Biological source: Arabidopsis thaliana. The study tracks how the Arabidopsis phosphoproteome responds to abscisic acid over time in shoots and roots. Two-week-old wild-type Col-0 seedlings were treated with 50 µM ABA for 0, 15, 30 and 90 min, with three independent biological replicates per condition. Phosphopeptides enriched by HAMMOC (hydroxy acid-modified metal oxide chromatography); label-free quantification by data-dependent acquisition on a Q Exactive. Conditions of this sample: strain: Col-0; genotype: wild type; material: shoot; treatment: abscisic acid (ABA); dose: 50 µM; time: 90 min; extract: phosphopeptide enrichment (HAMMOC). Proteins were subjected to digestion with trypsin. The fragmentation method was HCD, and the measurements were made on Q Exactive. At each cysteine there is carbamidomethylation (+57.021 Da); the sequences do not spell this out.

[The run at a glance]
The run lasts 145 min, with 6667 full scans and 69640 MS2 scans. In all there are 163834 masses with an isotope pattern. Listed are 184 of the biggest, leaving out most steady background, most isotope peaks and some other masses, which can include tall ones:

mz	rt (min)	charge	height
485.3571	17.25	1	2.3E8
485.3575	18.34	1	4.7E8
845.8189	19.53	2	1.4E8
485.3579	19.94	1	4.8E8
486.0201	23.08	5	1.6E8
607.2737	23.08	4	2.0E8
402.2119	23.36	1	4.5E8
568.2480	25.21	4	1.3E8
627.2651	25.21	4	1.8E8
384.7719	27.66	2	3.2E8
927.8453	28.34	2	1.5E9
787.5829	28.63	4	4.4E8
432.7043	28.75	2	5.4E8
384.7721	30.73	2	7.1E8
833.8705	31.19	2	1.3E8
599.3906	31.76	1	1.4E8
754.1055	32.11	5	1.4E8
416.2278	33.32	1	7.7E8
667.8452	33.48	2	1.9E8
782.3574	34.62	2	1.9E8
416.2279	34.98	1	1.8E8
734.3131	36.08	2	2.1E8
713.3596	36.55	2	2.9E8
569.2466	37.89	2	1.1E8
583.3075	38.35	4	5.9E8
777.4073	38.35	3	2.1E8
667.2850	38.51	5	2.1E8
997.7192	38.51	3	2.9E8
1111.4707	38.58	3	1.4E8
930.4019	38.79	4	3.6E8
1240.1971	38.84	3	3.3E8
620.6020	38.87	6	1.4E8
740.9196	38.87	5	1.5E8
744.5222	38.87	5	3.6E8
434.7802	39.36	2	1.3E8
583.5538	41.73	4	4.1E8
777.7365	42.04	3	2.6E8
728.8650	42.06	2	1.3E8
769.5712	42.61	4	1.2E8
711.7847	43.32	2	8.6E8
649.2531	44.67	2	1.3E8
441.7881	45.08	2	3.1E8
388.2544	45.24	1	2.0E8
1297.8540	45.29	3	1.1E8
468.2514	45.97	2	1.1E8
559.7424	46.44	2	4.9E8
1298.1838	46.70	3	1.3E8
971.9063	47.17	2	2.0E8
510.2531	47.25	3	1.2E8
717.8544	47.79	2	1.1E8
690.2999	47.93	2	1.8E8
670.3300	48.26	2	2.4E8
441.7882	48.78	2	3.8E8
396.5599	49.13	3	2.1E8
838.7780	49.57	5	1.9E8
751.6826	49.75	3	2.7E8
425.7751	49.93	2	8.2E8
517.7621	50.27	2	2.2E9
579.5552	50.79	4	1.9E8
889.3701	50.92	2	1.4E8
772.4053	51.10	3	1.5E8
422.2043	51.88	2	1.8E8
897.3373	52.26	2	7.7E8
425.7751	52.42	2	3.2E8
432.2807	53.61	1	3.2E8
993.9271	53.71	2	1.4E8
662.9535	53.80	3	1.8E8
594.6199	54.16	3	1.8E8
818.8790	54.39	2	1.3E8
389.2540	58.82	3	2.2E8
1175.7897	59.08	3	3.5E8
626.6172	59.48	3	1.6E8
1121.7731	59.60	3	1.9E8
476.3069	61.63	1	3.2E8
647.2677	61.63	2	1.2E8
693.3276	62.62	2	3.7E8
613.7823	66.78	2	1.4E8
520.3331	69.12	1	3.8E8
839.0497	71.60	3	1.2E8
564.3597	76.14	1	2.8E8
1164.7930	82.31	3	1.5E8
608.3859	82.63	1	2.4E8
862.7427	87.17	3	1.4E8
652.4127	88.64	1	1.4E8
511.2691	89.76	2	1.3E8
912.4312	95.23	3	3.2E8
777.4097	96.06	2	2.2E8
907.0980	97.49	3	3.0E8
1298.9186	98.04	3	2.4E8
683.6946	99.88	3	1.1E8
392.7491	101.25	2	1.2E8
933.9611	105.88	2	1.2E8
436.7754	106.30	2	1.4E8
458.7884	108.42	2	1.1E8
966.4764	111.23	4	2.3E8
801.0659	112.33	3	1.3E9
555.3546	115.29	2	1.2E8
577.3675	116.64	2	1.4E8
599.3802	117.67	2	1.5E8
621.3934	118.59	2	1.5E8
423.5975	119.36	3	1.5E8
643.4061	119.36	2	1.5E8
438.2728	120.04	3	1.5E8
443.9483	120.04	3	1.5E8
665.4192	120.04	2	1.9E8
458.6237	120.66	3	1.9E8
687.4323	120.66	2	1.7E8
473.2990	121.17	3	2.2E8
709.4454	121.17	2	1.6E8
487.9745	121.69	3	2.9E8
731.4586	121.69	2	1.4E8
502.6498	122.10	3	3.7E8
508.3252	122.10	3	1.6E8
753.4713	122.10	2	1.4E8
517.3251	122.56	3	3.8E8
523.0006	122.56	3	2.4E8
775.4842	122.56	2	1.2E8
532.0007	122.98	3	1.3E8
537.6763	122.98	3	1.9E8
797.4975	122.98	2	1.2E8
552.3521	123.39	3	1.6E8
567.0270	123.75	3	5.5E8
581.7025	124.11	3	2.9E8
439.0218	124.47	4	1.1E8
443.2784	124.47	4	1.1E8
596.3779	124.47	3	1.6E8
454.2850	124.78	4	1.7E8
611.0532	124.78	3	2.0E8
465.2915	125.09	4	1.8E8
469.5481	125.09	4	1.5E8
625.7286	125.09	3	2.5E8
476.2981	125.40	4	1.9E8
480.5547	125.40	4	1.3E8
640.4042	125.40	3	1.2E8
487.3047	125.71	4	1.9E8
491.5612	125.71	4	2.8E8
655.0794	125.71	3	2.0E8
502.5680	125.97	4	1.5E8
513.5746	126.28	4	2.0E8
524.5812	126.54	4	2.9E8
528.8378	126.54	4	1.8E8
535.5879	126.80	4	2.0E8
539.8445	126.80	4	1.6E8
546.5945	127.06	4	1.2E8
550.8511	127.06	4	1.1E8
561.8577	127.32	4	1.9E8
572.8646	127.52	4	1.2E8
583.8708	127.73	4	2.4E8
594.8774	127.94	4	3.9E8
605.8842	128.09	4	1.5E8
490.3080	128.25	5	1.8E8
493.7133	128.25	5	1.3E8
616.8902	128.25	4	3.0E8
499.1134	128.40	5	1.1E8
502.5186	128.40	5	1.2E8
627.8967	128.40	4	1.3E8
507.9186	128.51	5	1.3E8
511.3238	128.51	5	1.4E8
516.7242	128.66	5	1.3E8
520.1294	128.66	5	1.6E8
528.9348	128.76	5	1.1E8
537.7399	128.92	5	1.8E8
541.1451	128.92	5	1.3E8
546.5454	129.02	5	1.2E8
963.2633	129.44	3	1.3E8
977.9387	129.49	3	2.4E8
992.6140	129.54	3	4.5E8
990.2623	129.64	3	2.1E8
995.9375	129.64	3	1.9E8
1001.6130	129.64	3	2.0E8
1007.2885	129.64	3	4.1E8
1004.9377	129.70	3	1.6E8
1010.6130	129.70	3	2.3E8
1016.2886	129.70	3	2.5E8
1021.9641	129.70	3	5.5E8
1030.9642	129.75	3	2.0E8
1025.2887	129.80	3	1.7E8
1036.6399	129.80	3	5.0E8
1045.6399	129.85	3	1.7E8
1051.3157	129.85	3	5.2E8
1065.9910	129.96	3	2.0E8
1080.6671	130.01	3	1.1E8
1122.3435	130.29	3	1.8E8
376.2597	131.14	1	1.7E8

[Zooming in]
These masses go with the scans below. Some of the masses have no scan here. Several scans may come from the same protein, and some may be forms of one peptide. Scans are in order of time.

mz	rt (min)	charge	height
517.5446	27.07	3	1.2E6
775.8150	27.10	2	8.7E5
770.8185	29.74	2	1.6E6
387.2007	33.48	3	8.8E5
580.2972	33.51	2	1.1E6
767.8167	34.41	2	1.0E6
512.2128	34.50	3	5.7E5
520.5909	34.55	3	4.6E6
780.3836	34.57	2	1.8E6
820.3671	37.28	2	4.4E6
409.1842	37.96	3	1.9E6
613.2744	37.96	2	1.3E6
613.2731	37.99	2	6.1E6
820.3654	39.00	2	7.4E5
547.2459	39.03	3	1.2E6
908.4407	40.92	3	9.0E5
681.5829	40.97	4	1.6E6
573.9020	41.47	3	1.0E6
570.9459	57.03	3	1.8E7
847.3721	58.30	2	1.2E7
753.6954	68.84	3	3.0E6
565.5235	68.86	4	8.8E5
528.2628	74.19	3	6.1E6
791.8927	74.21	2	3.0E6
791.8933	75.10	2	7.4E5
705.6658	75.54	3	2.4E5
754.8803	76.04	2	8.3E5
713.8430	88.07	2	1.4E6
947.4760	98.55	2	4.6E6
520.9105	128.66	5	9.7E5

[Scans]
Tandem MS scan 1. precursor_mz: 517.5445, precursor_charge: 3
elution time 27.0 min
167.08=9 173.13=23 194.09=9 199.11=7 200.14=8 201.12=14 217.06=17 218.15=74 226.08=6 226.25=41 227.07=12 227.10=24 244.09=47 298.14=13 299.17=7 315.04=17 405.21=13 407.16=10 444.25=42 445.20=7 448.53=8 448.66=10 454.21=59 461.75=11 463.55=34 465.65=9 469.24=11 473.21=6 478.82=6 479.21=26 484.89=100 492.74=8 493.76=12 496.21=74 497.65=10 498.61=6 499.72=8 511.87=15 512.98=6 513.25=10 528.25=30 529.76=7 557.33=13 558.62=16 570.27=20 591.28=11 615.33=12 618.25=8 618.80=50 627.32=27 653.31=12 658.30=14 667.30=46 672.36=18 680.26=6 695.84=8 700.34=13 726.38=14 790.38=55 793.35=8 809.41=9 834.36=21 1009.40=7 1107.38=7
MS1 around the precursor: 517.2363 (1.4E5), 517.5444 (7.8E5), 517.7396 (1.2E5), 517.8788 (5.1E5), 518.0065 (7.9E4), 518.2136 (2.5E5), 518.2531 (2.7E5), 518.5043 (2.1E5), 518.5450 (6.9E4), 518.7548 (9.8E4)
What each peak is:
- y2, 218.15
- y4, 444.25
- y5, 557.33
- y6, 672.36
- y7, 809.41
- y7^2, 405.21
- y10^2, 570.27
- y11^2, 618.80
- b2, 315.04
- b8^2, 497.65
- b9, 1107.38
- y2-H2O, 200.14
- y2-NH3, 201.12
- y12-H3PO4^2, 653.31
- b2-H3PO4, 217.06
- b8-H3PO4^2, 448.66
- b9-H3PO4, 1009.40
- b11-H3PO4^2, 618.25
- p-H3PO4^3, 484.89
- p-CH4SO^3, 496.21
- p-NH3^3, 511.87
- int. PEA, 298.14
- int. PNSEHD, 680.26
Candidate: M(+15.99)S(+79.97)PNSEHDIPEAK [firm, 99%]
From: Protein kinase superfamily protein (At4g24100, A0A1P8B4A5)
Apparently also in the isolation window: DQYVYM(+15.99)AK, 2+, precursor 517.24. Ions: b2 244.09, b3 407.16, y4 528.25, y5 627.32, y6 790.38

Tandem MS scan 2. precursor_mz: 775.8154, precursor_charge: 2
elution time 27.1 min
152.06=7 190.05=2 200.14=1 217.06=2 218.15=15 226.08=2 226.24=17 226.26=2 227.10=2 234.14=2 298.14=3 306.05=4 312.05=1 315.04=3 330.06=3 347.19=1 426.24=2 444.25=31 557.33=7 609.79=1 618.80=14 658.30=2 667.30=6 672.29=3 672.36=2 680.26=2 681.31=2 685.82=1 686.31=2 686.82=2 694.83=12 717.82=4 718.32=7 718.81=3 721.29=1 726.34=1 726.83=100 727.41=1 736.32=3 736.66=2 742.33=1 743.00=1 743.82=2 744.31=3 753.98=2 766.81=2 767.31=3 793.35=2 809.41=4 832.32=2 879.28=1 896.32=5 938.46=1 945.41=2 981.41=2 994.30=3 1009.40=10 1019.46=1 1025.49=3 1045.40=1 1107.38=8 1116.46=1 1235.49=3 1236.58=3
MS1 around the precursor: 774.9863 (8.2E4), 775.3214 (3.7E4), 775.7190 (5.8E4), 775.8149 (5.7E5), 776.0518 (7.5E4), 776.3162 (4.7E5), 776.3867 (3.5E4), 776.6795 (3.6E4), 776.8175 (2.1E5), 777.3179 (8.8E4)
The same neutral mass as scan 1, at another charge and at about the same time. Recurring here: scan 1's b2, b9, y2, y4, y5, y6, y7 and y11^2.
What each peak is:
- y2, 218.15
- y3, 347.19
- y4, 444.25
- y5, 557.33
- y6, 672.36
- y7, 809.41
- y8, 938.46
- y9, 1025.49
- y11, 1236.58
- y11^2, 618.80
- b2, 315.04
- b8, 994.30
- b9, 1107.38
- y2-H2O, 200.14
- y4-H2O, 426.24
- y11-H2O^2, 609.79
- b2-H3PO4, 217.06
- b8-H3PO4, 896.32
- b9-H3PO4, 1009.40
- b11-H3PO4, 1235.49
- p-H3PO4^2, 726.83
- p-CH4SO^2, 743.82
- p-H2O^2, 766.81
- p-NH3^2, 767.31
- int. PE, 227.10
- int. PEA, 298.14
- int. PNSEHD, 680.26
- p-CH4SO^2 iso1, 744.31
Candidate: M(+15.99)S(+79.97)PNSEHDIPEAK [firm, 99%]
From: Protein kinase superfamily protein (At4g24100, A0A1P8B4A5)

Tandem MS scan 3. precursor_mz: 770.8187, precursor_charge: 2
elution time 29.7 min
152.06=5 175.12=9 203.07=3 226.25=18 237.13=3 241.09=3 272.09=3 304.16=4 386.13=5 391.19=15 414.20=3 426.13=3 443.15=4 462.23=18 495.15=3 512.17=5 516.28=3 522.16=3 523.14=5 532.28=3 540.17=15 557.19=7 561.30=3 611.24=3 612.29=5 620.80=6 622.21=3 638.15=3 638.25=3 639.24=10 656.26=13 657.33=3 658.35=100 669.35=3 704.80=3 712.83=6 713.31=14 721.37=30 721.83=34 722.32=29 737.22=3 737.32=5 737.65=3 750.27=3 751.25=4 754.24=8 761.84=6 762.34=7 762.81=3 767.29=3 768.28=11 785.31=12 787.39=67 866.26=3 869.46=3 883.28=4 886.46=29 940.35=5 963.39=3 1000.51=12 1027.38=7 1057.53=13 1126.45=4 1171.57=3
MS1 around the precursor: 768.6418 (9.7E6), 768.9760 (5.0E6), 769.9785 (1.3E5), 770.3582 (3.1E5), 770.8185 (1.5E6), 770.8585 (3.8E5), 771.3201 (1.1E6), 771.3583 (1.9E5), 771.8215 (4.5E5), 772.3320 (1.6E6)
What each peak is:
- y1, 175.12
- y2, 304.16
- y3, 391.19
- y4, 462.23
- y5, 561.30
- y6, 658.35
- y7, 787.39
- y8, 886.46
- y9, 1000.51
- y10, 1057.53
- y11, 1171.57
- b2, 203.07
- b7, 754.24
- b8, 883.28
- y12-H3PO4^2, 620.80
- b3-H3PO4, 272.09
- b4-H3PO4, 386.13
- b5-H3PO4, 443.15
- b6-H3PO4, 557.19
- b6-NH3, 638.15
- b7-H3PO4, 656.26
- b7-NH3, 737.22
- b8-H3PO4, 785.31
- b8-NH3, 866.26
- p-H3PO4^2, 721.83
Candidate: SDS(+79.97)NGNVEPVASER [good, 95%]; S(+79.97)DSNGNVEPVASER [speculative, 5%]
Localization is not certain.
From: Protein kinase superfamily protein (At4g24100, A0A1P8B4A5)

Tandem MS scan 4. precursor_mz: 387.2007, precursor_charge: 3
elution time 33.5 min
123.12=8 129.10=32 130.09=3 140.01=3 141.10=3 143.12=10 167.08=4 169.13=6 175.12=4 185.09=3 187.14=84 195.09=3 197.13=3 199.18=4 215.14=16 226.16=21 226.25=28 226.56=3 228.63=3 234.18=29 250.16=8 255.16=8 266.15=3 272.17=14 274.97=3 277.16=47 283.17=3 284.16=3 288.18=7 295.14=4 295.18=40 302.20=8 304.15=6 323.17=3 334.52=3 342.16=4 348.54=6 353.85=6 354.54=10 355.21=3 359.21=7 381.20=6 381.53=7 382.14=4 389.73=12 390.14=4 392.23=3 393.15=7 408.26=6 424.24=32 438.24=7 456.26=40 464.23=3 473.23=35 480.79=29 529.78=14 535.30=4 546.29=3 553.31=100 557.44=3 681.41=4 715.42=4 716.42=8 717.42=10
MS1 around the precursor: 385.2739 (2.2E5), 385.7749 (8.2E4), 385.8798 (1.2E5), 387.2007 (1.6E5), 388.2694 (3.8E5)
What each peak is:
- y1, 175.12
- y2, 272.17
- y3, 359.21
- y4, 456.26
- y4^2, 228.63
- y5, 553.31
- y5^2, 277.16
- y6, 681.41
- y7^2, 389.73
- y8^2, 473.23
- b2, 215.14
- b3, 382.14
- b5^2, 304.15
- y4-H2O, 438.24
- y5-H2O, 535.30
- y8-H3PO4^2, 424.24
- y8-H2O^2, 464.23
- y9-H3PO4^2, 480.79
- b2-H2O, 197.13
- b3-H3PO4, 284.16
- b5-H3PO4^2, 255.16
- b5-H2O^2, 295.14
- a2, 187.14
- p-H3PO4^3, 354.54
- p-H2O^3, 381.20
- int. PS-H2O, 167.08
- int. PS, 185.09
- int. PK, 226.16
- int. S(+79.97)PK, 393.15
- p-H2O^3 iso1, 381.53
Candidate: TLS(+79.97)PKPPSPR [firm, 99%]
From: Protein IQ-DOMAIN 14 (IQD14, Q8LPG9)

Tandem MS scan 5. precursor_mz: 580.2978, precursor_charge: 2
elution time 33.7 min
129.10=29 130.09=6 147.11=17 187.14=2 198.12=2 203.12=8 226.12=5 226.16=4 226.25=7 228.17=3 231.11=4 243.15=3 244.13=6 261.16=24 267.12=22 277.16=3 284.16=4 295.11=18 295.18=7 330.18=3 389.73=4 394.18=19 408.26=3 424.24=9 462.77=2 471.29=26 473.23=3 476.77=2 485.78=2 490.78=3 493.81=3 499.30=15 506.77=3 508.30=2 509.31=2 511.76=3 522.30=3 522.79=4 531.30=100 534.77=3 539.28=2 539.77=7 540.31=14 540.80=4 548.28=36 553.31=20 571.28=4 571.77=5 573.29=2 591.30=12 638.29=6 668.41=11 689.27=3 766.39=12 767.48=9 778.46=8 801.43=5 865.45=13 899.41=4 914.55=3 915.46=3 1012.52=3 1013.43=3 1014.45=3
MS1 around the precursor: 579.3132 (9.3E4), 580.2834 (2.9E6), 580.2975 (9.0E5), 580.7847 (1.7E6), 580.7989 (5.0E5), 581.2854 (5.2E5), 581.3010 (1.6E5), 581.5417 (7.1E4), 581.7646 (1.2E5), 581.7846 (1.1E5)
The same neutral mass as scan 4, in a different charge state and at about the same time. Shared peaks include that scan's y5, y5^2, y7^2 and y8^2.
What each peak is:
- y5, 553.31
- y5^2, 277.16
- y7, 778.46
- y7^2, 389.73
- y8^2, 473.23
- y8-H3PO4^2, 424.24
- b3-H3PO4, 284.16
- b5-H3PO4, 509.31
- a2, 187.14
Candidate: TLS(+79.97)PKPPSPR [good, 90%]
From: Protein IQ-DOMAIN 14 (IQD14, Q8LPG9)

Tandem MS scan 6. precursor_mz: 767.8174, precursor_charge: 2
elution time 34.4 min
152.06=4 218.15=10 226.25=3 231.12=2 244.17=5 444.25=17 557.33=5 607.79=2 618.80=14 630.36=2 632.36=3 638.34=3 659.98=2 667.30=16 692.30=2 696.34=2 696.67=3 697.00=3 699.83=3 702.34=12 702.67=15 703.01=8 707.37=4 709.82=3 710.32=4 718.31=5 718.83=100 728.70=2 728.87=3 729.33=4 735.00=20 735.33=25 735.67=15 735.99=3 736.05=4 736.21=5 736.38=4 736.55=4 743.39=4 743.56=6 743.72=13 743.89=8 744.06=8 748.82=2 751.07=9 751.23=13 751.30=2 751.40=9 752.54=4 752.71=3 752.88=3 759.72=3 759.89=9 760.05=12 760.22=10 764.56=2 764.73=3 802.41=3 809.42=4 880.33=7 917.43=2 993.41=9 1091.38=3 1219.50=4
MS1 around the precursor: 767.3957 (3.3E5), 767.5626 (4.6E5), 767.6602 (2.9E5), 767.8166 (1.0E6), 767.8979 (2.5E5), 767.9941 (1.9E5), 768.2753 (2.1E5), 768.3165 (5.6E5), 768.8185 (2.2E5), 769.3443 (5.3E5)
Relative to scan 1, the neutral mass is about 15.99 Da lighter. Recurring here: scan 1's y2, y4, y5, y7 and y11^2. Shifted by that mass: scan 1's b9 to 1091.38.
What each peak is:
- y2, 218.15
- y4, 444.25
- y5, 557.33
- y7, 809.42
- y11^2, 618.80
- b9, 1091.38
- b8-H3PO4, 880.33
- b9-H3PO4, 993.41
- b11-H3PO4, 1219.50
- p-H3PO4^2, 718.83
Candidate: MS(+79.97)PNSEHDIPEAK [good, 90%]
From: Protein kinase superfamily protein (At4g24100, A0A1P8B4A5)

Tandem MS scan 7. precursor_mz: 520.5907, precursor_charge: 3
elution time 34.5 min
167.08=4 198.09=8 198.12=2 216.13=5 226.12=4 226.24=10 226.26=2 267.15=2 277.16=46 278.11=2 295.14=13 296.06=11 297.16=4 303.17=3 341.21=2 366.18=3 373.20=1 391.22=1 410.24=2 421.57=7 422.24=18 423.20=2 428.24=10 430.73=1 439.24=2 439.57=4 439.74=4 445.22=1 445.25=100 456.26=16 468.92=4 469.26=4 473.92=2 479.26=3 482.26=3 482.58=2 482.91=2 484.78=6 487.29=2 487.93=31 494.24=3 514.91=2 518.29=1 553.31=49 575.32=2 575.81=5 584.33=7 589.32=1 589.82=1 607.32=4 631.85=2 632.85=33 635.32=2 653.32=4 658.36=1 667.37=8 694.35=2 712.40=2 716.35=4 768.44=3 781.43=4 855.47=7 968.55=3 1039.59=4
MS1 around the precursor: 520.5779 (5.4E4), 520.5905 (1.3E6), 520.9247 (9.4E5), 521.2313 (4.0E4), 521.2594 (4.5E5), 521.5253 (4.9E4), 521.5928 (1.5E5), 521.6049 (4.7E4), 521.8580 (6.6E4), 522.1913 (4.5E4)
What each peak is:
- y4, 456.26
- y5, 553.31
- y5^2, 277.16
- y6^2, 341.21
- y7, 768.44
- y8, 855.47
- y8^2, 428.24
- y9, 968.55
- y9^2, 484.78
- y10, 1039.59
- y11^2, 584.33
- y12^2, 632.85
- y12^3, 422.24
- y13^2, 716.35
- b3, 296.06
- y11-H2O^2, 575.32
- y11-NH3^2, 575.81
- y13-H3PO4^2, 667.37
- b3-H3PO4, 198.09
- b4-H3PO4, 295.14
- b5-H3PO4, 423.20
- b6-H3PO4, 494.24
- b7-H3PO4, 607.32
- b8-H3PO4, 694.35
- p-H3PO4^3, 487.93
- int. PQ-CO, 198.12
- int. SK, 216.13
- int. PQ, 226.12
- int. PQA, 297.16
- int. SSK, 303.17
- int. PQAI, 410.24
Candidate: GAS(+79.97)PQAISSKPPSPR [firm, 99%]
From: Protein IQ-DOMAIN 14 (IQD14, Q8LPG9)

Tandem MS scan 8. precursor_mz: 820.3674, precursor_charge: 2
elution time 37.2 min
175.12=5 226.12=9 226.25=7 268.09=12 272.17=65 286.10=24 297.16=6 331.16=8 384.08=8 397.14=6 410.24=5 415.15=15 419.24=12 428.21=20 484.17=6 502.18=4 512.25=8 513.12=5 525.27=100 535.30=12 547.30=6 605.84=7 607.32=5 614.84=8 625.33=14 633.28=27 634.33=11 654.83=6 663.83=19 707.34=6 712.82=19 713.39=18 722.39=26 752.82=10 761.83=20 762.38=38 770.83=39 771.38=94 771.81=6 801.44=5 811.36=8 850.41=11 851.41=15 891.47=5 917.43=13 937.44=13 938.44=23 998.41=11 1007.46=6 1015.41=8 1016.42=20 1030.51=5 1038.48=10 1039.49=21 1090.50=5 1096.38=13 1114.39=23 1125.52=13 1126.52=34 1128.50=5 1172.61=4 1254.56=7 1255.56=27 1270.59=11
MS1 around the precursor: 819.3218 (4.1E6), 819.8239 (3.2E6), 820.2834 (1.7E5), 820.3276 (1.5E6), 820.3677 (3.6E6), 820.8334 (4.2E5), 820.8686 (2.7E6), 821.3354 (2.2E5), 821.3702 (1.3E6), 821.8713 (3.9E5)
What each peak is:
- y1, 175.12
- y2, 272.17
- y5, 633.28
- y8, 1015.41
- y12^2, 712.82
- b6, 512.25
- b7, 625.33
- b10, 1007.46
- y5-H3PO4, 535.30
- y8-H3PO4, 917.43
- y9-H3PO4, 1030.51
- y12-H3PO4^2, 663.83
- b7-H2O, 607.32
- b13-H3PO4, 1270.59
- p-H3PO4^2, 771.38
- p-H2O^2, 811.36
- int. PQA, 297.16
- int. PQAI, 410.24
Candidate: GASPQAISS(+79.97)KPPS(+79.97)PR [fair, 65%]; GASPQAIS(+79.97)SKPPS(+79.97)PR [speculative, 30%]
Localization is not certain.
From: Protein IQ-DOMAIN 14 (IQD14, Q8LPG9)

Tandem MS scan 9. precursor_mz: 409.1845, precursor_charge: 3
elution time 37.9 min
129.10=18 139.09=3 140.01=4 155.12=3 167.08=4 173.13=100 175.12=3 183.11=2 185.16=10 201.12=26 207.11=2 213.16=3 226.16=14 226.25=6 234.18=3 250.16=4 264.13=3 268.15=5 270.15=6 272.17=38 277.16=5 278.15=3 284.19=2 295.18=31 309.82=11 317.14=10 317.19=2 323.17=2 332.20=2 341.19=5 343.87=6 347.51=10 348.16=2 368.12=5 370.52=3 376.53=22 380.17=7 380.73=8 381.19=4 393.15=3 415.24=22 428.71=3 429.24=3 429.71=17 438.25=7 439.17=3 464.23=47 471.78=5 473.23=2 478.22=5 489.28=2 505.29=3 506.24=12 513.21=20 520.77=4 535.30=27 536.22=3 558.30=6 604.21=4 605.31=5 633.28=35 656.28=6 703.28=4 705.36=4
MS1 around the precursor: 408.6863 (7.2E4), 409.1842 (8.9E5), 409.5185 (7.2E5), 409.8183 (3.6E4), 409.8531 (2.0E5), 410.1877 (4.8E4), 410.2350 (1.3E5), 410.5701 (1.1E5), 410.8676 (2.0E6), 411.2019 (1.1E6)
What each peak is:
- y1, 175.12
- y2, 272.17
- y3, 439.17
- y4, 536.22
- y5, 633.28
- y5^2, 317.14
- y6^2, 381.19
- y7^2, 429.71
- y8^2, 513.21
- y9^3, 380.17
- b2, 201.12
- b3, 368.12
- y3-H3PO4, 341.19
- y4-H3PO4, 438.25
- y5-H3PO4, 535.30
- y5-H3PO4^2, 268.15
- y6-H3PO4^2, 332.20
- y7-H3PO4^2, 380.73
- y8-H3PO4^2, 464.23
- y9-H3PO4^2, 520.77
- b2-H2O, 183.11
- b3-H3PO4, 270.15
- a2, 173.13
- p-H3PO4^3, 376.53
- int. PK, 226.16
- int. S(+79.97)PK, 393.15
- int. LS(+79.97)PK, 506.24
Candidate: SLS(+79.97)PKPPS(+79.97)PR [firm, 99%]
From: Protein IQ-DOMAIN 14 (IQD14, Q8LPG9)

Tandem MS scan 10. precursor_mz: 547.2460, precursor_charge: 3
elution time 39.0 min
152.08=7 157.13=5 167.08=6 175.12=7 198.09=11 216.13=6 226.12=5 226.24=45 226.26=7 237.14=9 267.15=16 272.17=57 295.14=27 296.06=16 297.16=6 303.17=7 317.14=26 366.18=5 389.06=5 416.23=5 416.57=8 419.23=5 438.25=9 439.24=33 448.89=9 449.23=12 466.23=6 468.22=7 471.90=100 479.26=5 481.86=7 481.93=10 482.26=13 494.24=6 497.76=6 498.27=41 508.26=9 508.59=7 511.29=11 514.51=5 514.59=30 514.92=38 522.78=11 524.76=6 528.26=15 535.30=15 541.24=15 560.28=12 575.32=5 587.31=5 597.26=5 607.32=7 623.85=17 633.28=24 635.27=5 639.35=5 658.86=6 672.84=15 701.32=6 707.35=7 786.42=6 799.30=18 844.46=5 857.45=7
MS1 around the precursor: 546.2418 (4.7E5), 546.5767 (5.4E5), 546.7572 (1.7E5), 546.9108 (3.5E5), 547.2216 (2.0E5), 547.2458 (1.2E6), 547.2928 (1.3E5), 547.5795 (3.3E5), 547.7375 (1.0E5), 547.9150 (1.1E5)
Compared with scan 7, this peptide measures about 79.97 Da heavier. Shared peaks include scan 7's b3. Shifted by that mass, divided by the ion's charge: that scan's y5 to 633.28, y5^2 to 317.14, y8^2 to 468.22, y9^2 to 524.76, y12^2 to 672.84.
What each peak is:
- y1, 175.12
- y2, 272.17
- y5, 633.28
- y5^2, 317.14
- y8^2, 468.22
- y9^2, 524.76
- y10^2, 560.28
- y12^2, 672.84
- y12^3, 448.89
- b3, 296.06
- y4-H3PO4, 438.25
- y5-H3PO4, 535.30
- y8-H3PO4^2, 419.23
- y10-H3PO4^2, 511.29
- y11-H3PO4^2, 575.32
- y12-H3PO4^2, 623.85
- y13-H3PO4^2, 707.35
- b3-H3PO4, 198.09
- b4-H3PO4, 295.14
- b6-H3PO4, 494.24
- b7-H3PO4, 607.32
- p-H3PO4^3, 514.59
- p-H2O^3, 541.24
- int. PQA, 297.16
- int. SSK, 303.17
- y12^3 iso1, 449.23
- p-H3PO4^3 iso1, 514.92
Candidate: GAS(+79.97)PQAISSKPPS(+79.97)PR [firm, 99%]
From: Protein IQ-DOMAIN 14 (IQD14, Q8LPG9)

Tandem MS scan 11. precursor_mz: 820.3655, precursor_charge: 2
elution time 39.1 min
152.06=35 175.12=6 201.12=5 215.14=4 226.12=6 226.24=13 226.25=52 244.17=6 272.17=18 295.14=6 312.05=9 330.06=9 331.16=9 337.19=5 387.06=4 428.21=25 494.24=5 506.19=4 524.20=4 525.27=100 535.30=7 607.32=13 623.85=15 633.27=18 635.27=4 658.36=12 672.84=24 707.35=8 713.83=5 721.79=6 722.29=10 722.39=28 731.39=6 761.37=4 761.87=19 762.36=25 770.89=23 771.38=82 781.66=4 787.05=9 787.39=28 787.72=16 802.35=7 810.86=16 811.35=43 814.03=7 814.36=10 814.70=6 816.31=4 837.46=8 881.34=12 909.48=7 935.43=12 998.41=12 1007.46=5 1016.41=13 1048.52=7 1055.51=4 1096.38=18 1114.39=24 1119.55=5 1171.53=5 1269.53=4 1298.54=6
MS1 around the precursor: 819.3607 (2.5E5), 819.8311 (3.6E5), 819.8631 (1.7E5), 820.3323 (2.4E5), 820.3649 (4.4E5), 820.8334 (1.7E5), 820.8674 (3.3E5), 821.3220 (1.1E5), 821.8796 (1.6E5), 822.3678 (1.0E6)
Same neutral mass as scan 10, at another charge and at about the same time. Shared peaks include that scan's y1, y2, y5 and y12^2.
What each peak is:
- y1, 175.12
- y2, 272.17
- y5, 633.27
- y6, 761.37
- y8, 935.43
- y9, 1048.52
- y10, 1119.55
- y12^2, 672.84
- b10, 1007.46
- y5-H3PO4, 535.30
- y8-H3PO4, 837.46
- y12-H3PO4^2, 623.85
- y13-H3PO4^2, 707.35
- b4-H3PO4, 295.14
- b6-H3PO4, 494.24
- b7-H3PO4, 607.32
- b10-H3PO4, 909.48
- p-H3PO4^2, 771.38
Candidate: GAS(+79.97)PQAISSKPPS(+79.97)PR [firm, 99%]
From: Protein IQ-DOMAIN 14 (IQD14, Q8LPG9)

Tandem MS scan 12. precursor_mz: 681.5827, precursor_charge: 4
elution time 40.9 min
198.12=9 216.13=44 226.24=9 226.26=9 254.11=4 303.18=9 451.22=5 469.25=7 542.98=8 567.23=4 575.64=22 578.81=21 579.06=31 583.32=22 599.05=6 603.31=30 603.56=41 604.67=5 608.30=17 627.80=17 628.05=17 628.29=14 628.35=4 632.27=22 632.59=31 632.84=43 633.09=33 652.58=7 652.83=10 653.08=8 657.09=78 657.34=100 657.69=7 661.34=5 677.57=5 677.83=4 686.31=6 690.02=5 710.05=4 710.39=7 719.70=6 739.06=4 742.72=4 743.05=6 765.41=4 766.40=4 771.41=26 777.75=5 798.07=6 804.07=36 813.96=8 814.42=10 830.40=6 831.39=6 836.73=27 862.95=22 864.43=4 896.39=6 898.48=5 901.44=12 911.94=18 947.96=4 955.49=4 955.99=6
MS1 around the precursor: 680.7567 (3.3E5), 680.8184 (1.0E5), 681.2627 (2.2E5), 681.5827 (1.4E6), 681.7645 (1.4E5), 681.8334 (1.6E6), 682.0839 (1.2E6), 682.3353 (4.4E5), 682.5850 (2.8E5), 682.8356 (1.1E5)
What each peak is:
- y2, 303.18
- y4, 567.23
- y15^2, 911.94
- y15^3, 608.30
- y23^3, 836.73
- y23^4, 627.80
- b2, 216.13
- b9, 830.40
- b10, 901.44
- b10^2, 451.22
- b21^3, 719.70
- y4-H3PO4, 469.25
- y14-H3PO4^2, 814.42
- y15-H3PO4^2, 862.95
- y16-H3PO4^2, 898.48
- y17-H3PO4^2, 955.49
- b2-H2O, 198.12
- b7-NH3, 628.29
- p-H3PO4^4, 657.09
- y23^4 iso1, 628.05
- p-H3PO4^4 iso1, 657.34
- y17-H3PO4^2 iso1, 955.99
Candidate: SKPSSASANAPPTLRPAS(+79.97)TRVPS(+79.97)QR [speculative, 35%]; SKPSSASANAPPT(+79.97)LRPASTRVPS(+79.97)QR [speculative, 35%]; SKPSSASANAPPTLRPAST(+79.97)RVPS(+79.97)QR [speculative, 15%]
Localization is not certain.
From: Protein IQ-DOMAIN 14 (IQD14, Q8LPG9)

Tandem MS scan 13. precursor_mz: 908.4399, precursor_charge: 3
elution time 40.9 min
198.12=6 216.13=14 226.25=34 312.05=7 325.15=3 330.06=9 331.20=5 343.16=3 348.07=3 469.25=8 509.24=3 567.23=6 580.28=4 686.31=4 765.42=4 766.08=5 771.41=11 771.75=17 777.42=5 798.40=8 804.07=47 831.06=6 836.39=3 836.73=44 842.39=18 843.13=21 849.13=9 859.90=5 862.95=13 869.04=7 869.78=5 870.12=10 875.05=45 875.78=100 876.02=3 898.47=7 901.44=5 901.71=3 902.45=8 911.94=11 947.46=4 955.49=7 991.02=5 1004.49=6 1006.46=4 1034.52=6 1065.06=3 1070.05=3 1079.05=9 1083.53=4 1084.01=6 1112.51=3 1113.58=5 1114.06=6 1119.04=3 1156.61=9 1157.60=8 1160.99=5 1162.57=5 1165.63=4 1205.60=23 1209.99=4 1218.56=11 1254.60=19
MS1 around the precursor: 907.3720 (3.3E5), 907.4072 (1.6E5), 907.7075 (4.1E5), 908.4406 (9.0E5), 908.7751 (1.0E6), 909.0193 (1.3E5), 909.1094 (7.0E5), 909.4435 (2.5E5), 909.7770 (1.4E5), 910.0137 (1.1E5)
What each peak is:
- y4, 567.23
- y15^2, 911.94
- y16^2, 947.46
- y17^2, 1004.49
- y19^2, 1083.53
- y20^2, 1119.04
- y21^2, 1162.57
- y23^2, 1254.60
- y23^3, 836.73
- b2, 216.13
- b10, 901.44
- b21^2, 1079.05
- y4-H3PO4, 469.25
- y15-H3PO4^2, 862.95
- y16-H3PO4^2, 898.47
- y17-H3PO4^2, 955.49
- y18-H3PO4^2, 991.02
- y19-H3PO4^2, 1034.52
- y21-H3PO4^2, 1113.58
- y23-H3PO4^2, 1205.60
- b2-H2O, 198.12
- b21-H2O^2, 1070.05
- p-H3PO4^3, 875.78
- p-H2O^3, 902.45
- int. PSSA, 343.16
Candidate: SKPSSASANAPPTLRPAS(+79.97)TRVPS(+79.97)QR [tentative, 50%]; SKPSSASANAPPTLRPAST(+79.97)RVPS(+79.97)QR [speculative, 20%]; SKPSSASANAPPT(+79.97)LRPASTRVPS(+79.97)QR [speculative, 20%]
Localization is not certain.
From: Protein IQ-DOMAIN 14 (IQD14, Q8LPG9)

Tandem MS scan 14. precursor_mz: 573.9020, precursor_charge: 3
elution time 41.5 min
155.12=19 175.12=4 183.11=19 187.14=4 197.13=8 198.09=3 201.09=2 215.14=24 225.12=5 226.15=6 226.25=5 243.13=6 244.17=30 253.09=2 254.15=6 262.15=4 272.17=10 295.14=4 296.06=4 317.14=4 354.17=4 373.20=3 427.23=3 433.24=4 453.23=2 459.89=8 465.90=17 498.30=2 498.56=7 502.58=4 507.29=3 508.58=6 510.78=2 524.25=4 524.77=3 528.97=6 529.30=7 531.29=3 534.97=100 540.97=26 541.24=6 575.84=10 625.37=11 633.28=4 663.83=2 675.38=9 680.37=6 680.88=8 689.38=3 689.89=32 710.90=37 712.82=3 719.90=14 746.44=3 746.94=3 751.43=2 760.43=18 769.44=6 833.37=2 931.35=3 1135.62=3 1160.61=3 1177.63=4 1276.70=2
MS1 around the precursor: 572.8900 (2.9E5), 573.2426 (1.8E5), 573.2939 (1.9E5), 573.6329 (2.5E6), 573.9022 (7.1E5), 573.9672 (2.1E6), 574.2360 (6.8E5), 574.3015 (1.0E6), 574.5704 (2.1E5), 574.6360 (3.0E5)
What each peak is:
- y1, 175.12
- y2, 272.17
- y5, 633.28
- y5^2, 317.14
- y12^2, 712.82
- b3, 296.06
- y12-H3PO4^2, 663.83
- b3-H3PO4, 198.09
- b4-H3PO4, 295.14
- p-H3PO4^3, 541.24
Candidate: GAS(+79.97)PQAIS(+79.97)SKPPS(+79.97)PR [speculative, 30%]; GAS(+79.97)PQAISS(+79.97)KPPS(+79.97)PR [speculative, 25%]
Localization is not certain.
From: Protein IQ-DOMAIN 14 (IQD14, Q8LPG9), if the peptide is right

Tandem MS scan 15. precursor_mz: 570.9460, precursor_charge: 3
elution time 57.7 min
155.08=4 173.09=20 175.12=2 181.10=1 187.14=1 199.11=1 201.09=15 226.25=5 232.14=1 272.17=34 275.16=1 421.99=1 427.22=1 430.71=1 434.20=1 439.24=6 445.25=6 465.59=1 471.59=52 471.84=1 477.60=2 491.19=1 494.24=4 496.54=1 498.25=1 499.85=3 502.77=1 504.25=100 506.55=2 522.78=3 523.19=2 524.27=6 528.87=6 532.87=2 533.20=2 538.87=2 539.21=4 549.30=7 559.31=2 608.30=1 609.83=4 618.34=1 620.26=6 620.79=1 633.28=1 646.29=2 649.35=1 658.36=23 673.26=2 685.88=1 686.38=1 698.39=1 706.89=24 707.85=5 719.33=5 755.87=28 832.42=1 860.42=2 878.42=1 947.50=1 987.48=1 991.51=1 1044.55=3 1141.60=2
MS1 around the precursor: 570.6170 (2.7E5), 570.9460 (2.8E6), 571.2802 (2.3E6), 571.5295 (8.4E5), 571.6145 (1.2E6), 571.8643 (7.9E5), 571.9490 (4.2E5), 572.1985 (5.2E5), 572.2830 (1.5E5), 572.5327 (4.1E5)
What each peak is:
- y1, 175.12
- y2, 272.17
- y5, 633.28
- y8, 987.48
- y8^2, 494.24
- y10^2, 608.30
- y13^2, 755.87
- y13^3, 504.25
- b2, 201.09
- y8-H3PO4^2, 445.25
- y9-H3PO4^2, 502.77
- y10-H3PO4^2, 559.31
- y11-H3PO4^2, 609.83
- y12-H3PO4^2, 658.36
- y13-H3PO4^2, 706.89
- a2, 173.09
- int. PTLD, 427.22
- int. PPTLD, 524.27
Candidate: AEPPTLDTPRPPS(+79.97)PR [firm, 98%]
From: Protein IQ-DOMAIN 14 (IQD14, Q8LPG9)

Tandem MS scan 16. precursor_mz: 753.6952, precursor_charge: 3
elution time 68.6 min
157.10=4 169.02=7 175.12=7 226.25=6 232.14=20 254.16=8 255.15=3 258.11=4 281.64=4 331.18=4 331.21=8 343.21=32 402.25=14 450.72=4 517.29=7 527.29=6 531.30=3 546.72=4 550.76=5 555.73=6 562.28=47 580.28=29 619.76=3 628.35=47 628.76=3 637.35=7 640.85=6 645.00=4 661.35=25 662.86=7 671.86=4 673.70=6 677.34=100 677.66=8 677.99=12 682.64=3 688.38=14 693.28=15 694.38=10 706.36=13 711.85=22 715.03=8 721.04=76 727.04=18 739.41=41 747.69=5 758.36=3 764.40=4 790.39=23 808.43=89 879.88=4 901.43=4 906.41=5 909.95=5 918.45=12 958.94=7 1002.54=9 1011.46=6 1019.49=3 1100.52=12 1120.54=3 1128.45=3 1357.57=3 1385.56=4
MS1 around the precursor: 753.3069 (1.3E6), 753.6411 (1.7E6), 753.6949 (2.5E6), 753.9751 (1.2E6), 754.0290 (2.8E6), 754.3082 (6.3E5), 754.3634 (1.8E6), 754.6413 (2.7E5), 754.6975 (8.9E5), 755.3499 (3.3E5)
What each peak is:
- y1, 175.12
- y3, 343.21
- y7, 739.41
- y10, 1100.52
- y10^2, 550.76
- y18^3, 677.66
- b5, 527.29
- b8, 906.41
- b10^2, 580.28
- b12^2, 677.34
- b16^2, 901.43
- b17^2, 958.94
- y2-H2O, 254.16
- y2-NH3, 255.15
- y10-H3PO4, 1002.54
- b8-H3PO4, 808.43
- b10-H3PO4^2, 531.30
- b12-H3PO4^2, 628.35
- b13-H3PO4^2, 711.85
- b17-H3PO4^2, 909.95
- p-H3PO4^3, 721.04
- p-H2O^3, 747.69
- int. DAA, 258.11
- y18^3 iso1, 677.99
Candidate: LDAARPTT(+79.97)PRPPS(+79.97)PLADAPR [good, 90%]
From: Protein IQ-DOMAIN 14 (IQD14, Q8LPG9)

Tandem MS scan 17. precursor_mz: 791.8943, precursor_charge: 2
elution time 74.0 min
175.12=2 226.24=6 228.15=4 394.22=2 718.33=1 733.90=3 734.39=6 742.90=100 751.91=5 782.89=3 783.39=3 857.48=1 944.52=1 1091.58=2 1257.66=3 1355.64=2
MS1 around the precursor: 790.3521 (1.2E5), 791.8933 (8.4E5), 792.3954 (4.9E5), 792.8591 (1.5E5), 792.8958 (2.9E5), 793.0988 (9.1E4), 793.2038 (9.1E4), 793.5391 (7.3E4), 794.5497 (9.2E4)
What each peak is:
- y1, 175.12
- y8, 857.48
- y9, 944.52
- y10, 1091.58
- y12, 1355.64
- b2, 228.15
- y12-H3PO4, 1257.66
- b4-H3PO4, 394.22
- p-H3PO4^2, 742.90
- p-H2O^2, 782.89
- p-NH3^2, 783.39
Candidate: RAPS(+79.97)FSGPLNLSTR [good, 90%]
From: Protein kinase superfamily protein (At4g24100, A0A1P8B4A5)

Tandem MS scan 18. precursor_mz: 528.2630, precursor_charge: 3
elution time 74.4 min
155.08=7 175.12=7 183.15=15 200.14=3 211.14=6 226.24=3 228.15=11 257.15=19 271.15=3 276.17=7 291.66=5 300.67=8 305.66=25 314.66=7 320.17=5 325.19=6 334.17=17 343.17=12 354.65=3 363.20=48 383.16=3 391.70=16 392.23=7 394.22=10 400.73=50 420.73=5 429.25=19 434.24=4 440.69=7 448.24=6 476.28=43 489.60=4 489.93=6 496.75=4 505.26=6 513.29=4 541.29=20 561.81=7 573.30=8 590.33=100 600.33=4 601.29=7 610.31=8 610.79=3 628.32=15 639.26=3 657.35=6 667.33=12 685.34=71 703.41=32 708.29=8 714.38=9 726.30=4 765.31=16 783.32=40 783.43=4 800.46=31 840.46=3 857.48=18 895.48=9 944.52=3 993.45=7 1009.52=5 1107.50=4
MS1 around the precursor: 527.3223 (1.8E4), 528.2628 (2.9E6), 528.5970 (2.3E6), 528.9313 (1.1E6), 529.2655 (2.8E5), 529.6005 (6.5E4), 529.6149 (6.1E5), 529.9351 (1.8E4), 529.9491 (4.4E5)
The same neutral mass as scan 17, at another charge and at about the same time. Shared peaks include scan 17's b2, y1, y8 and y9.
What each peak is:
- y1, 175.12
- y2, 276.17
- y3, 363.20
- y4, 476.28
- y5, 590.33
- y6, 703.41
- y7, 800.46
- y7^2, 400.73
- y8, 857.48
- y8^2, 429.25
- y9, 944.52
- b2, 228.15
- b5, 639.26
- b6, 726.30
- b7, 783.32
- b8^2, 440.69
- b9, 993.45
- b10, 1107.50
- b11^2, 610.79
- y5-NH3, 573.30
- y7-NH3, 783.43
- y8-NH3, 840.46
- y8-NH3^2, 420.73
- b4-H3PO4, 394.22
- b5-H3PO4, 541.29
- b5-H3PO4^2, 271.15
- b6-H3PO4, 628.32
- b6-H2O, 708.29
- b6-H3PO4^2, 314.66
- b6-H2O^2, 354.65
- b7-H3PO4, 685.34
- b7-H2O, 765.31
- b7-H3PO4^2, 343.17
- b7-H2O^2, 383.16
- b8-H3PO4^2, 391.70
- b9-H3PO4, 895.48
- b9-H3PO4^2, 448.24
- b10-H3PO4, 1009.52
- b10-H3PO4^2, 505.26
- b11-H3PO4^2, 561.81
- int. GP, 155.08
- int. PL-CO, 183.15
- int. PL, 211.14
- int. PLN, 325.19
Candidate: RAPS(+79.97)FSGPLNLSTR [firm, 99%]
From: Protein kinase superfamily protein (At4g24100, A0A1P8B4A5)

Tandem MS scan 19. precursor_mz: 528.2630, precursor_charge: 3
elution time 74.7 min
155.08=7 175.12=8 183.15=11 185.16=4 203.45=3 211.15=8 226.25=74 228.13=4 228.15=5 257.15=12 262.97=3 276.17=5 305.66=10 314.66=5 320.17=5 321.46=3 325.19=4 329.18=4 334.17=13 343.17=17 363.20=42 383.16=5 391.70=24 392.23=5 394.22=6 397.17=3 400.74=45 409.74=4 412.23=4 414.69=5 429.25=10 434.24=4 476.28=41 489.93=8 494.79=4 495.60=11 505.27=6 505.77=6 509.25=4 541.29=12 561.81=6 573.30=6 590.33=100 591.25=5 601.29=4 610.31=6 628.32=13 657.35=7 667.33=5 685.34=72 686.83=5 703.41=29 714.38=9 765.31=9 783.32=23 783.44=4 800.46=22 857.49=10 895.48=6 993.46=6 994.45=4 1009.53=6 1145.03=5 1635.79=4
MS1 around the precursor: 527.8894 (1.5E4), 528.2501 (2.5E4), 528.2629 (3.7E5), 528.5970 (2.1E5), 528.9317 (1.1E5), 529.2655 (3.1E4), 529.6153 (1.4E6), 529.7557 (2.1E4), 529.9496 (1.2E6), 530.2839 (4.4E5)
The same precursor as scan 18 and at about the same time. Recurring here: scan 18's y3, y4, y5, y6, y7, y7^2, y8 and y8^2.
What each peak is:
- y1, 175.12
- y2, 276.17
- y3, 363.20
- y4, 476.28
- y5, 590.33
- y6, 703.41
- y7, 800.46
- y7^2, 400.74
- y8, 857.49
- y8^2, 429.25
- b2, 228.15
- b7, 783.32
- b9, 993.46
- y5-NH3, 573.30
- y7-NH3, 783.44
- y7-NH3^2, 392.23
- b4-H3PO4, 394.22
- b5-H3PO4, 541.29
- b6-H3PO4, 628.32
- b6-H3PO4^2, 314.66
- b7-H3PO4, 685.34
- b7-H2O, 765.31
- b7-H3PO4^2, 343.17
- b7-H2O^2, 383.16
- b8-H3PO4^2, 391.70
- b9-H3PO4, 895.48
- b10-H3PO4, 1009.53
- b10-H3PO4^2, 505.27
- b11-H3PO4^2, 561.81
- p-H3PO4^3, 495.60
- int. GP, 155.08
- int. PL-CO, 183.15
- int. PL, 211.15
- int. LN, 228.13
- int. PLN, 325.19
- b10-H3PO4^2 iso1, 505.77
Candidate: RAPS(+79.97)FSGPLNLSTR [fair, 75%]; RAPSFS(+79.97)GPLNLSTR [speculative, 20%]
Localization is not certain.
From: Protein kinase superfamily protein (At4g24100, A0A1P8B4A5)

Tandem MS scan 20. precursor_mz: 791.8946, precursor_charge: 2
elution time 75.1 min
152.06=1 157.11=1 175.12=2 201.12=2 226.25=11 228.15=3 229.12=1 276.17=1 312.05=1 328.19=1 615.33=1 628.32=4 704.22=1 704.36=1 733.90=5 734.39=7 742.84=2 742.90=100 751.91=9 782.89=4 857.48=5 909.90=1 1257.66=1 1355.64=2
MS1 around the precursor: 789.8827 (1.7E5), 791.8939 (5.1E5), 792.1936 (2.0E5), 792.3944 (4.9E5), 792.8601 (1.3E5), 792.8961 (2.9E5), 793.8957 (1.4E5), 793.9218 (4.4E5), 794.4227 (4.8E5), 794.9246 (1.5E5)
Same precursor as scan 17. A modification may sit on another residue here, which would move the fragments between the two sites. Recurring here: scan 17's b2, y1, y8 and y12.
What each peak is:
- y1, 175.12
- y2, 276.17
- y8, 857.48
- y12, 1355.64
- b2, 228.15
- y1-H2O, 157.11
- y12-H3PO4, 1257.66
- b6-H3PO4, 628.32
- p-H3PO4^2, 742.90
- p-H2O^2, 782.89
- int. LS, 201.12
Candidate: RAPSFS(+79.97)GPLNLSTR [tentative, 60%]; RAPS(+79.97)FSGPLNLSTR [speculative, 30%]
Localization is not certain.
From: Protein kinase superfamily protein (At4g24100, A0A1P8B4A5)

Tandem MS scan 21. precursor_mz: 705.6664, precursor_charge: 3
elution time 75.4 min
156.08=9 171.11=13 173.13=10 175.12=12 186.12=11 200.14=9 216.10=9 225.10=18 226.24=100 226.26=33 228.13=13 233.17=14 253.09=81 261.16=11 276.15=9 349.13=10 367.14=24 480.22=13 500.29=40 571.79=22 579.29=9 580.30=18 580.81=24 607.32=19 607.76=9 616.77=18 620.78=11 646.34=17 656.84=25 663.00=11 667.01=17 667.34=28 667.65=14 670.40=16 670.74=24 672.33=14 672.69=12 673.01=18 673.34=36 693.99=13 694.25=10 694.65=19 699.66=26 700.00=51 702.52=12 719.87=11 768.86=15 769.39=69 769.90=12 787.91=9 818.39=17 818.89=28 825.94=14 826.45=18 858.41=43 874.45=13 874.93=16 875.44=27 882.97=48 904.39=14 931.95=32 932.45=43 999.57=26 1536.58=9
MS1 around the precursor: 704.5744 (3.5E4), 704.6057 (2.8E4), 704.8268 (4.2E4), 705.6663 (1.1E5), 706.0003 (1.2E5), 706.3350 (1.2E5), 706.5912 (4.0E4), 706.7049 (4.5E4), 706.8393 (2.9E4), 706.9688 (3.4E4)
What each peak is:
- y5, 646.34
- y7, 858.41
- y12^2, 768.86
- y13^2, 818.39
- y14^2, 874.93
- y15^2, 931.95
- b2, 253.09
- b3, 367.14
- b4, 480.22
- b5, 579.29
- y12-H3PO4^2, 719.87
- y13-H3PO4^2, 769.39
- y14-H3PO4^2, 825.94
- y15-H3PO4^2, 882.97
- b3-H2O, 349.13
- b10-H3PO4^2, 580.30
- b10-NH3^2, 620.78
- a2, 225.10
- p-H3PO4^3, 673.01
- p-H2O^3, 699.66
- p-NH3^3, 700.00
- int. NL-CO, 200.14
- int. NL, 228.13
- b10-H3PO4^2 iso1, 580.81
- p-H3PO4^3 iso1, 673.34
- y13^2 iso1, 818.89
- y14-H3PO4^2 iso1, 826.45
- y14^2 iso1, 875.44
- y15^2 iso1, 932.45
Candidate: DHNLVFRPPT(+79.97)PDRPNPY [good, 90%]
From: Protein IQ-DOMAIN 14 (IQD14, Q8LPG9)

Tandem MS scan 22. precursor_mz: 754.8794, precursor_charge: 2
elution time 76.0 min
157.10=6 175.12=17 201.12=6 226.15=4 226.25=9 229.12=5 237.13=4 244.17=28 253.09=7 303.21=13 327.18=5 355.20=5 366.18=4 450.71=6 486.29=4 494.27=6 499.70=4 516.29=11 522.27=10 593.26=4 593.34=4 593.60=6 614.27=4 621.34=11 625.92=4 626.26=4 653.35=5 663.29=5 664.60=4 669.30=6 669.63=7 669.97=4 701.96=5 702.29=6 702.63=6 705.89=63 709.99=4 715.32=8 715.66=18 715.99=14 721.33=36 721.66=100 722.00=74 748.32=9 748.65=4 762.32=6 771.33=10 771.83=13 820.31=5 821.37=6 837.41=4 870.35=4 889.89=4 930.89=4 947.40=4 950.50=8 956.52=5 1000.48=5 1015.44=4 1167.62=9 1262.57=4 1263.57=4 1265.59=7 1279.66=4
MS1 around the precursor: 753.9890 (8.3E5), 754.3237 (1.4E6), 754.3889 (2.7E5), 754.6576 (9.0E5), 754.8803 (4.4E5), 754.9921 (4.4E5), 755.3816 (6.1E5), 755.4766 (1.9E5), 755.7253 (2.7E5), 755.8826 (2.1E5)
What each peak is:
- y2, 244.17
- y4, 486.29
- y8, 956.52
- b11, 1265.59
- y2-H2O, 226.15
- y3-H2O, 355.20
- b11-H3PO4, 1167.62
- p-H3PO4^2, 705.89
Candidate: KSAS(+79.97)VGNWILEPK [tentative, 60%]; KS(+79.97)ASVGNWILEPK [speculative, 30%]
Localization is not certain.
From: Protein kinase superfamily protein (At4g24100, A0A1P8B4A5)

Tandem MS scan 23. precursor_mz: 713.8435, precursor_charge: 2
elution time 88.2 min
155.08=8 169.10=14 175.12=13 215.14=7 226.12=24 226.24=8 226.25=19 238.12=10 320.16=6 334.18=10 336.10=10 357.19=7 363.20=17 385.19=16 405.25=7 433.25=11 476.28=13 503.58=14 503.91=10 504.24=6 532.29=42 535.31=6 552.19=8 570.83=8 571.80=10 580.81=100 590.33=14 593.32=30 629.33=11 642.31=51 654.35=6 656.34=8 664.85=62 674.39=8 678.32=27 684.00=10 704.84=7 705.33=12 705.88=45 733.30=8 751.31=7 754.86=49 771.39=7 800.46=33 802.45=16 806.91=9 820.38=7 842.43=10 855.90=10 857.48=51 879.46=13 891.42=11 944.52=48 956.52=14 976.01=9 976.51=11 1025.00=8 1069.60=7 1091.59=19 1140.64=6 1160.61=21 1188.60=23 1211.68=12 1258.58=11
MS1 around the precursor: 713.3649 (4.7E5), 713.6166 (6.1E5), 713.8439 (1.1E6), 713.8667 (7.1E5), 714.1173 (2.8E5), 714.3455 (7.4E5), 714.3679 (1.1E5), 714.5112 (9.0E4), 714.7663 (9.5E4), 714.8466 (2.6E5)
Relative to scan 18, the neutral mass is about 156.09 Da lighter. Shared peaks include scan 18's y1, y3, y4, y5, y7, y8 and y9.
What each peak is:
- y1, 175.12
- y3, 363.20
- y4, 476.28
- y5, 590.33
- y7, 800.46
- y8, 857.48
- y9, 944.52
- y10, 1091.59
- y11, 1258.58
- y12^2, 678.32
- b2, 169.10
- b3, 336.10
- y11-H3PO4, 1160.61
- y11-H3PO4^2, 580.81
- y12-H3PO4^2, 629.33
- b3-H3PO4, 238.12
- b4-H3PO4, 385.19
- b5-H2O, 552.19
- p-H3PO4^2, 664.85
- p-H2O^2, 704.84
- p-NH3^2, 705.33
- int. GP, 155.08
Candidate: APS(+79.97)FSGPLNLSTR [firm, 99%]
From: Protein kinase superfamily protein (At4g24100, A0A1P8B4A5)

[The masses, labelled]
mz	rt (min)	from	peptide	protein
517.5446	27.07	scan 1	M(+15.99)S(+79.97)PNSEHDIPEAK	Protein kinase superfamily protein (A0A1P8B4A5)
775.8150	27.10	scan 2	M(+15.99)S(+79.97)PNSEHDIPEAK	Protein kinase superfamily protein (A0A1P8B4A5)
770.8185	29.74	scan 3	SDS(+79.97)NGNVEPVASER (site uncertain)	Protein kinase superfamily protein (A0A1P8B4A5)
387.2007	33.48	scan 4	TLS(+79.97)PKPPSPR	IQD14
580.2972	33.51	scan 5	TLS(+79.97)PKPPSPR	IQD14
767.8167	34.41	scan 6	MS(+79.97)PNSEHDIPEAK	Protein kinase superfamily protein (A0A1P8B4A5)
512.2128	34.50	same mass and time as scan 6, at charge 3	MS(+79.97)PNSEHDIPEAK	Protein kinase superfamily protein (A0A1P8B4A5)
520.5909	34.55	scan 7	GAS(+79.97)PQAISSKPPSPR	IQD14
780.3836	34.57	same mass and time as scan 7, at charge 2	GAS(+79.97)PQAISSKPPSPR	IQD14
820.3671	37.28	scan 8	GASPQAISS(+79.97)KPPS(+79.97)PR (site uncertain)	IQD14
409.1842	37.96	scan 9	SLS(+79.97)PKPPS(+79.97)PR	IQD14
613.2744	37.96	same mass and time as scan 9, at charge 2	SLS(+79.97)PKPPS(+79.97)PR	IQD14
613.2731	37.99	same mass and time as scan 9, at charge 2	SLS(+79.97)PKPPS(+79.97)PR	IQD14
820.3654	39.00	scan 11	GAS(+79.97)PQAISSKPPS(+79.97)PR	IQD14
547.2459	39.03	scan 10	GAS(+79.97)PQAISSKPPS(+79.97)PR	IQD14
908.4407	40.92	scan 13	SKPSSASANAPPTLRPAS(+79.97)TRVPS(+79.97)QR (site uncertain)	IQD14
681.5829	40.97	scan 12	SKPSSASANAPPTLRPAS(+79.97)TRVPS(+79.97)QR (site uncertain)	IQD14
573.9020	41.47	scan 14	GAS(+79.97)PQAIS(+79.97)SKPPS(+79.97)PR (only a guess)	IQD14, if the peptide is right
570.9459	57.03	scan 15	AEPPTLDTPRPPS(+79.97)PR	IQD14
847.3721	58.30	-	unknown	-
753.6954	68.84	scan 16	LDAARPTT(+79.97)PRPPS(+79.97)PLADAPR	IQD14
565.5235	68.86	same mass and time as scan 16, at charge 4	LDAARPTT(+79.97)PRPPS(+79.97)PLADAPR	IQD14
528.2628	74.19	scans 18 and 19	RAPS(+79.97)FSGPLNLSTR	Protein kinase superfamily protein (A0A1P8B4A5)
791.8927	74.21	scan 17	RAPS(+79.97)FSGPLNLSTR	Protein kinase superfamily protein (A0A1P8B4A5)
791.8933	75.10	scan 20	RAPSFS(+79.97)GPLNLSTR (site uncertain)	Protein kinase superfamily protein (A0A1P8B4A5)
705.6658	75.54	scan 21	DHNLVFRPPT(+79.97)PDRPNPY	IQD14
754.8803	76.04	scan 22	KSAS(+79.97)VGNWILEPK (site uncertain)	Protein kinase superfamily protein (A0A1P8B4A5)
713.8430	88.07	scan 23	APS(+79.97)FSGPLNLSTR	Protein kinase superfamily protein (A0A1P8B4A5)
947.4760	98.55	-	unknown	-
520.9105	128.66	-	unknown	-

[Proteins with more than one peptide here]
- Scans 1, 2, 3, 6, 17, 18, 19, 20, 22 and 23: 5 peptides of Protein kinase superfamily protein (At4g24100, A0A1P8B4A5). These scans cover residues 455-467, 512-525, 589-601 and 668-681 of its 725 residues.
- Scans 4, 5, 7, 8, 9, 10, 11, 12, 13, 15, 16 and 21: 7 peptides of Protein IQ-DOMAIN 14 (IQD14, Q8LPG9). These scans cover residues 71-87, 125-134, 140-149, 164-188, 204-233 and 244-263 of its 668 residues. Scan 14 may belong here too.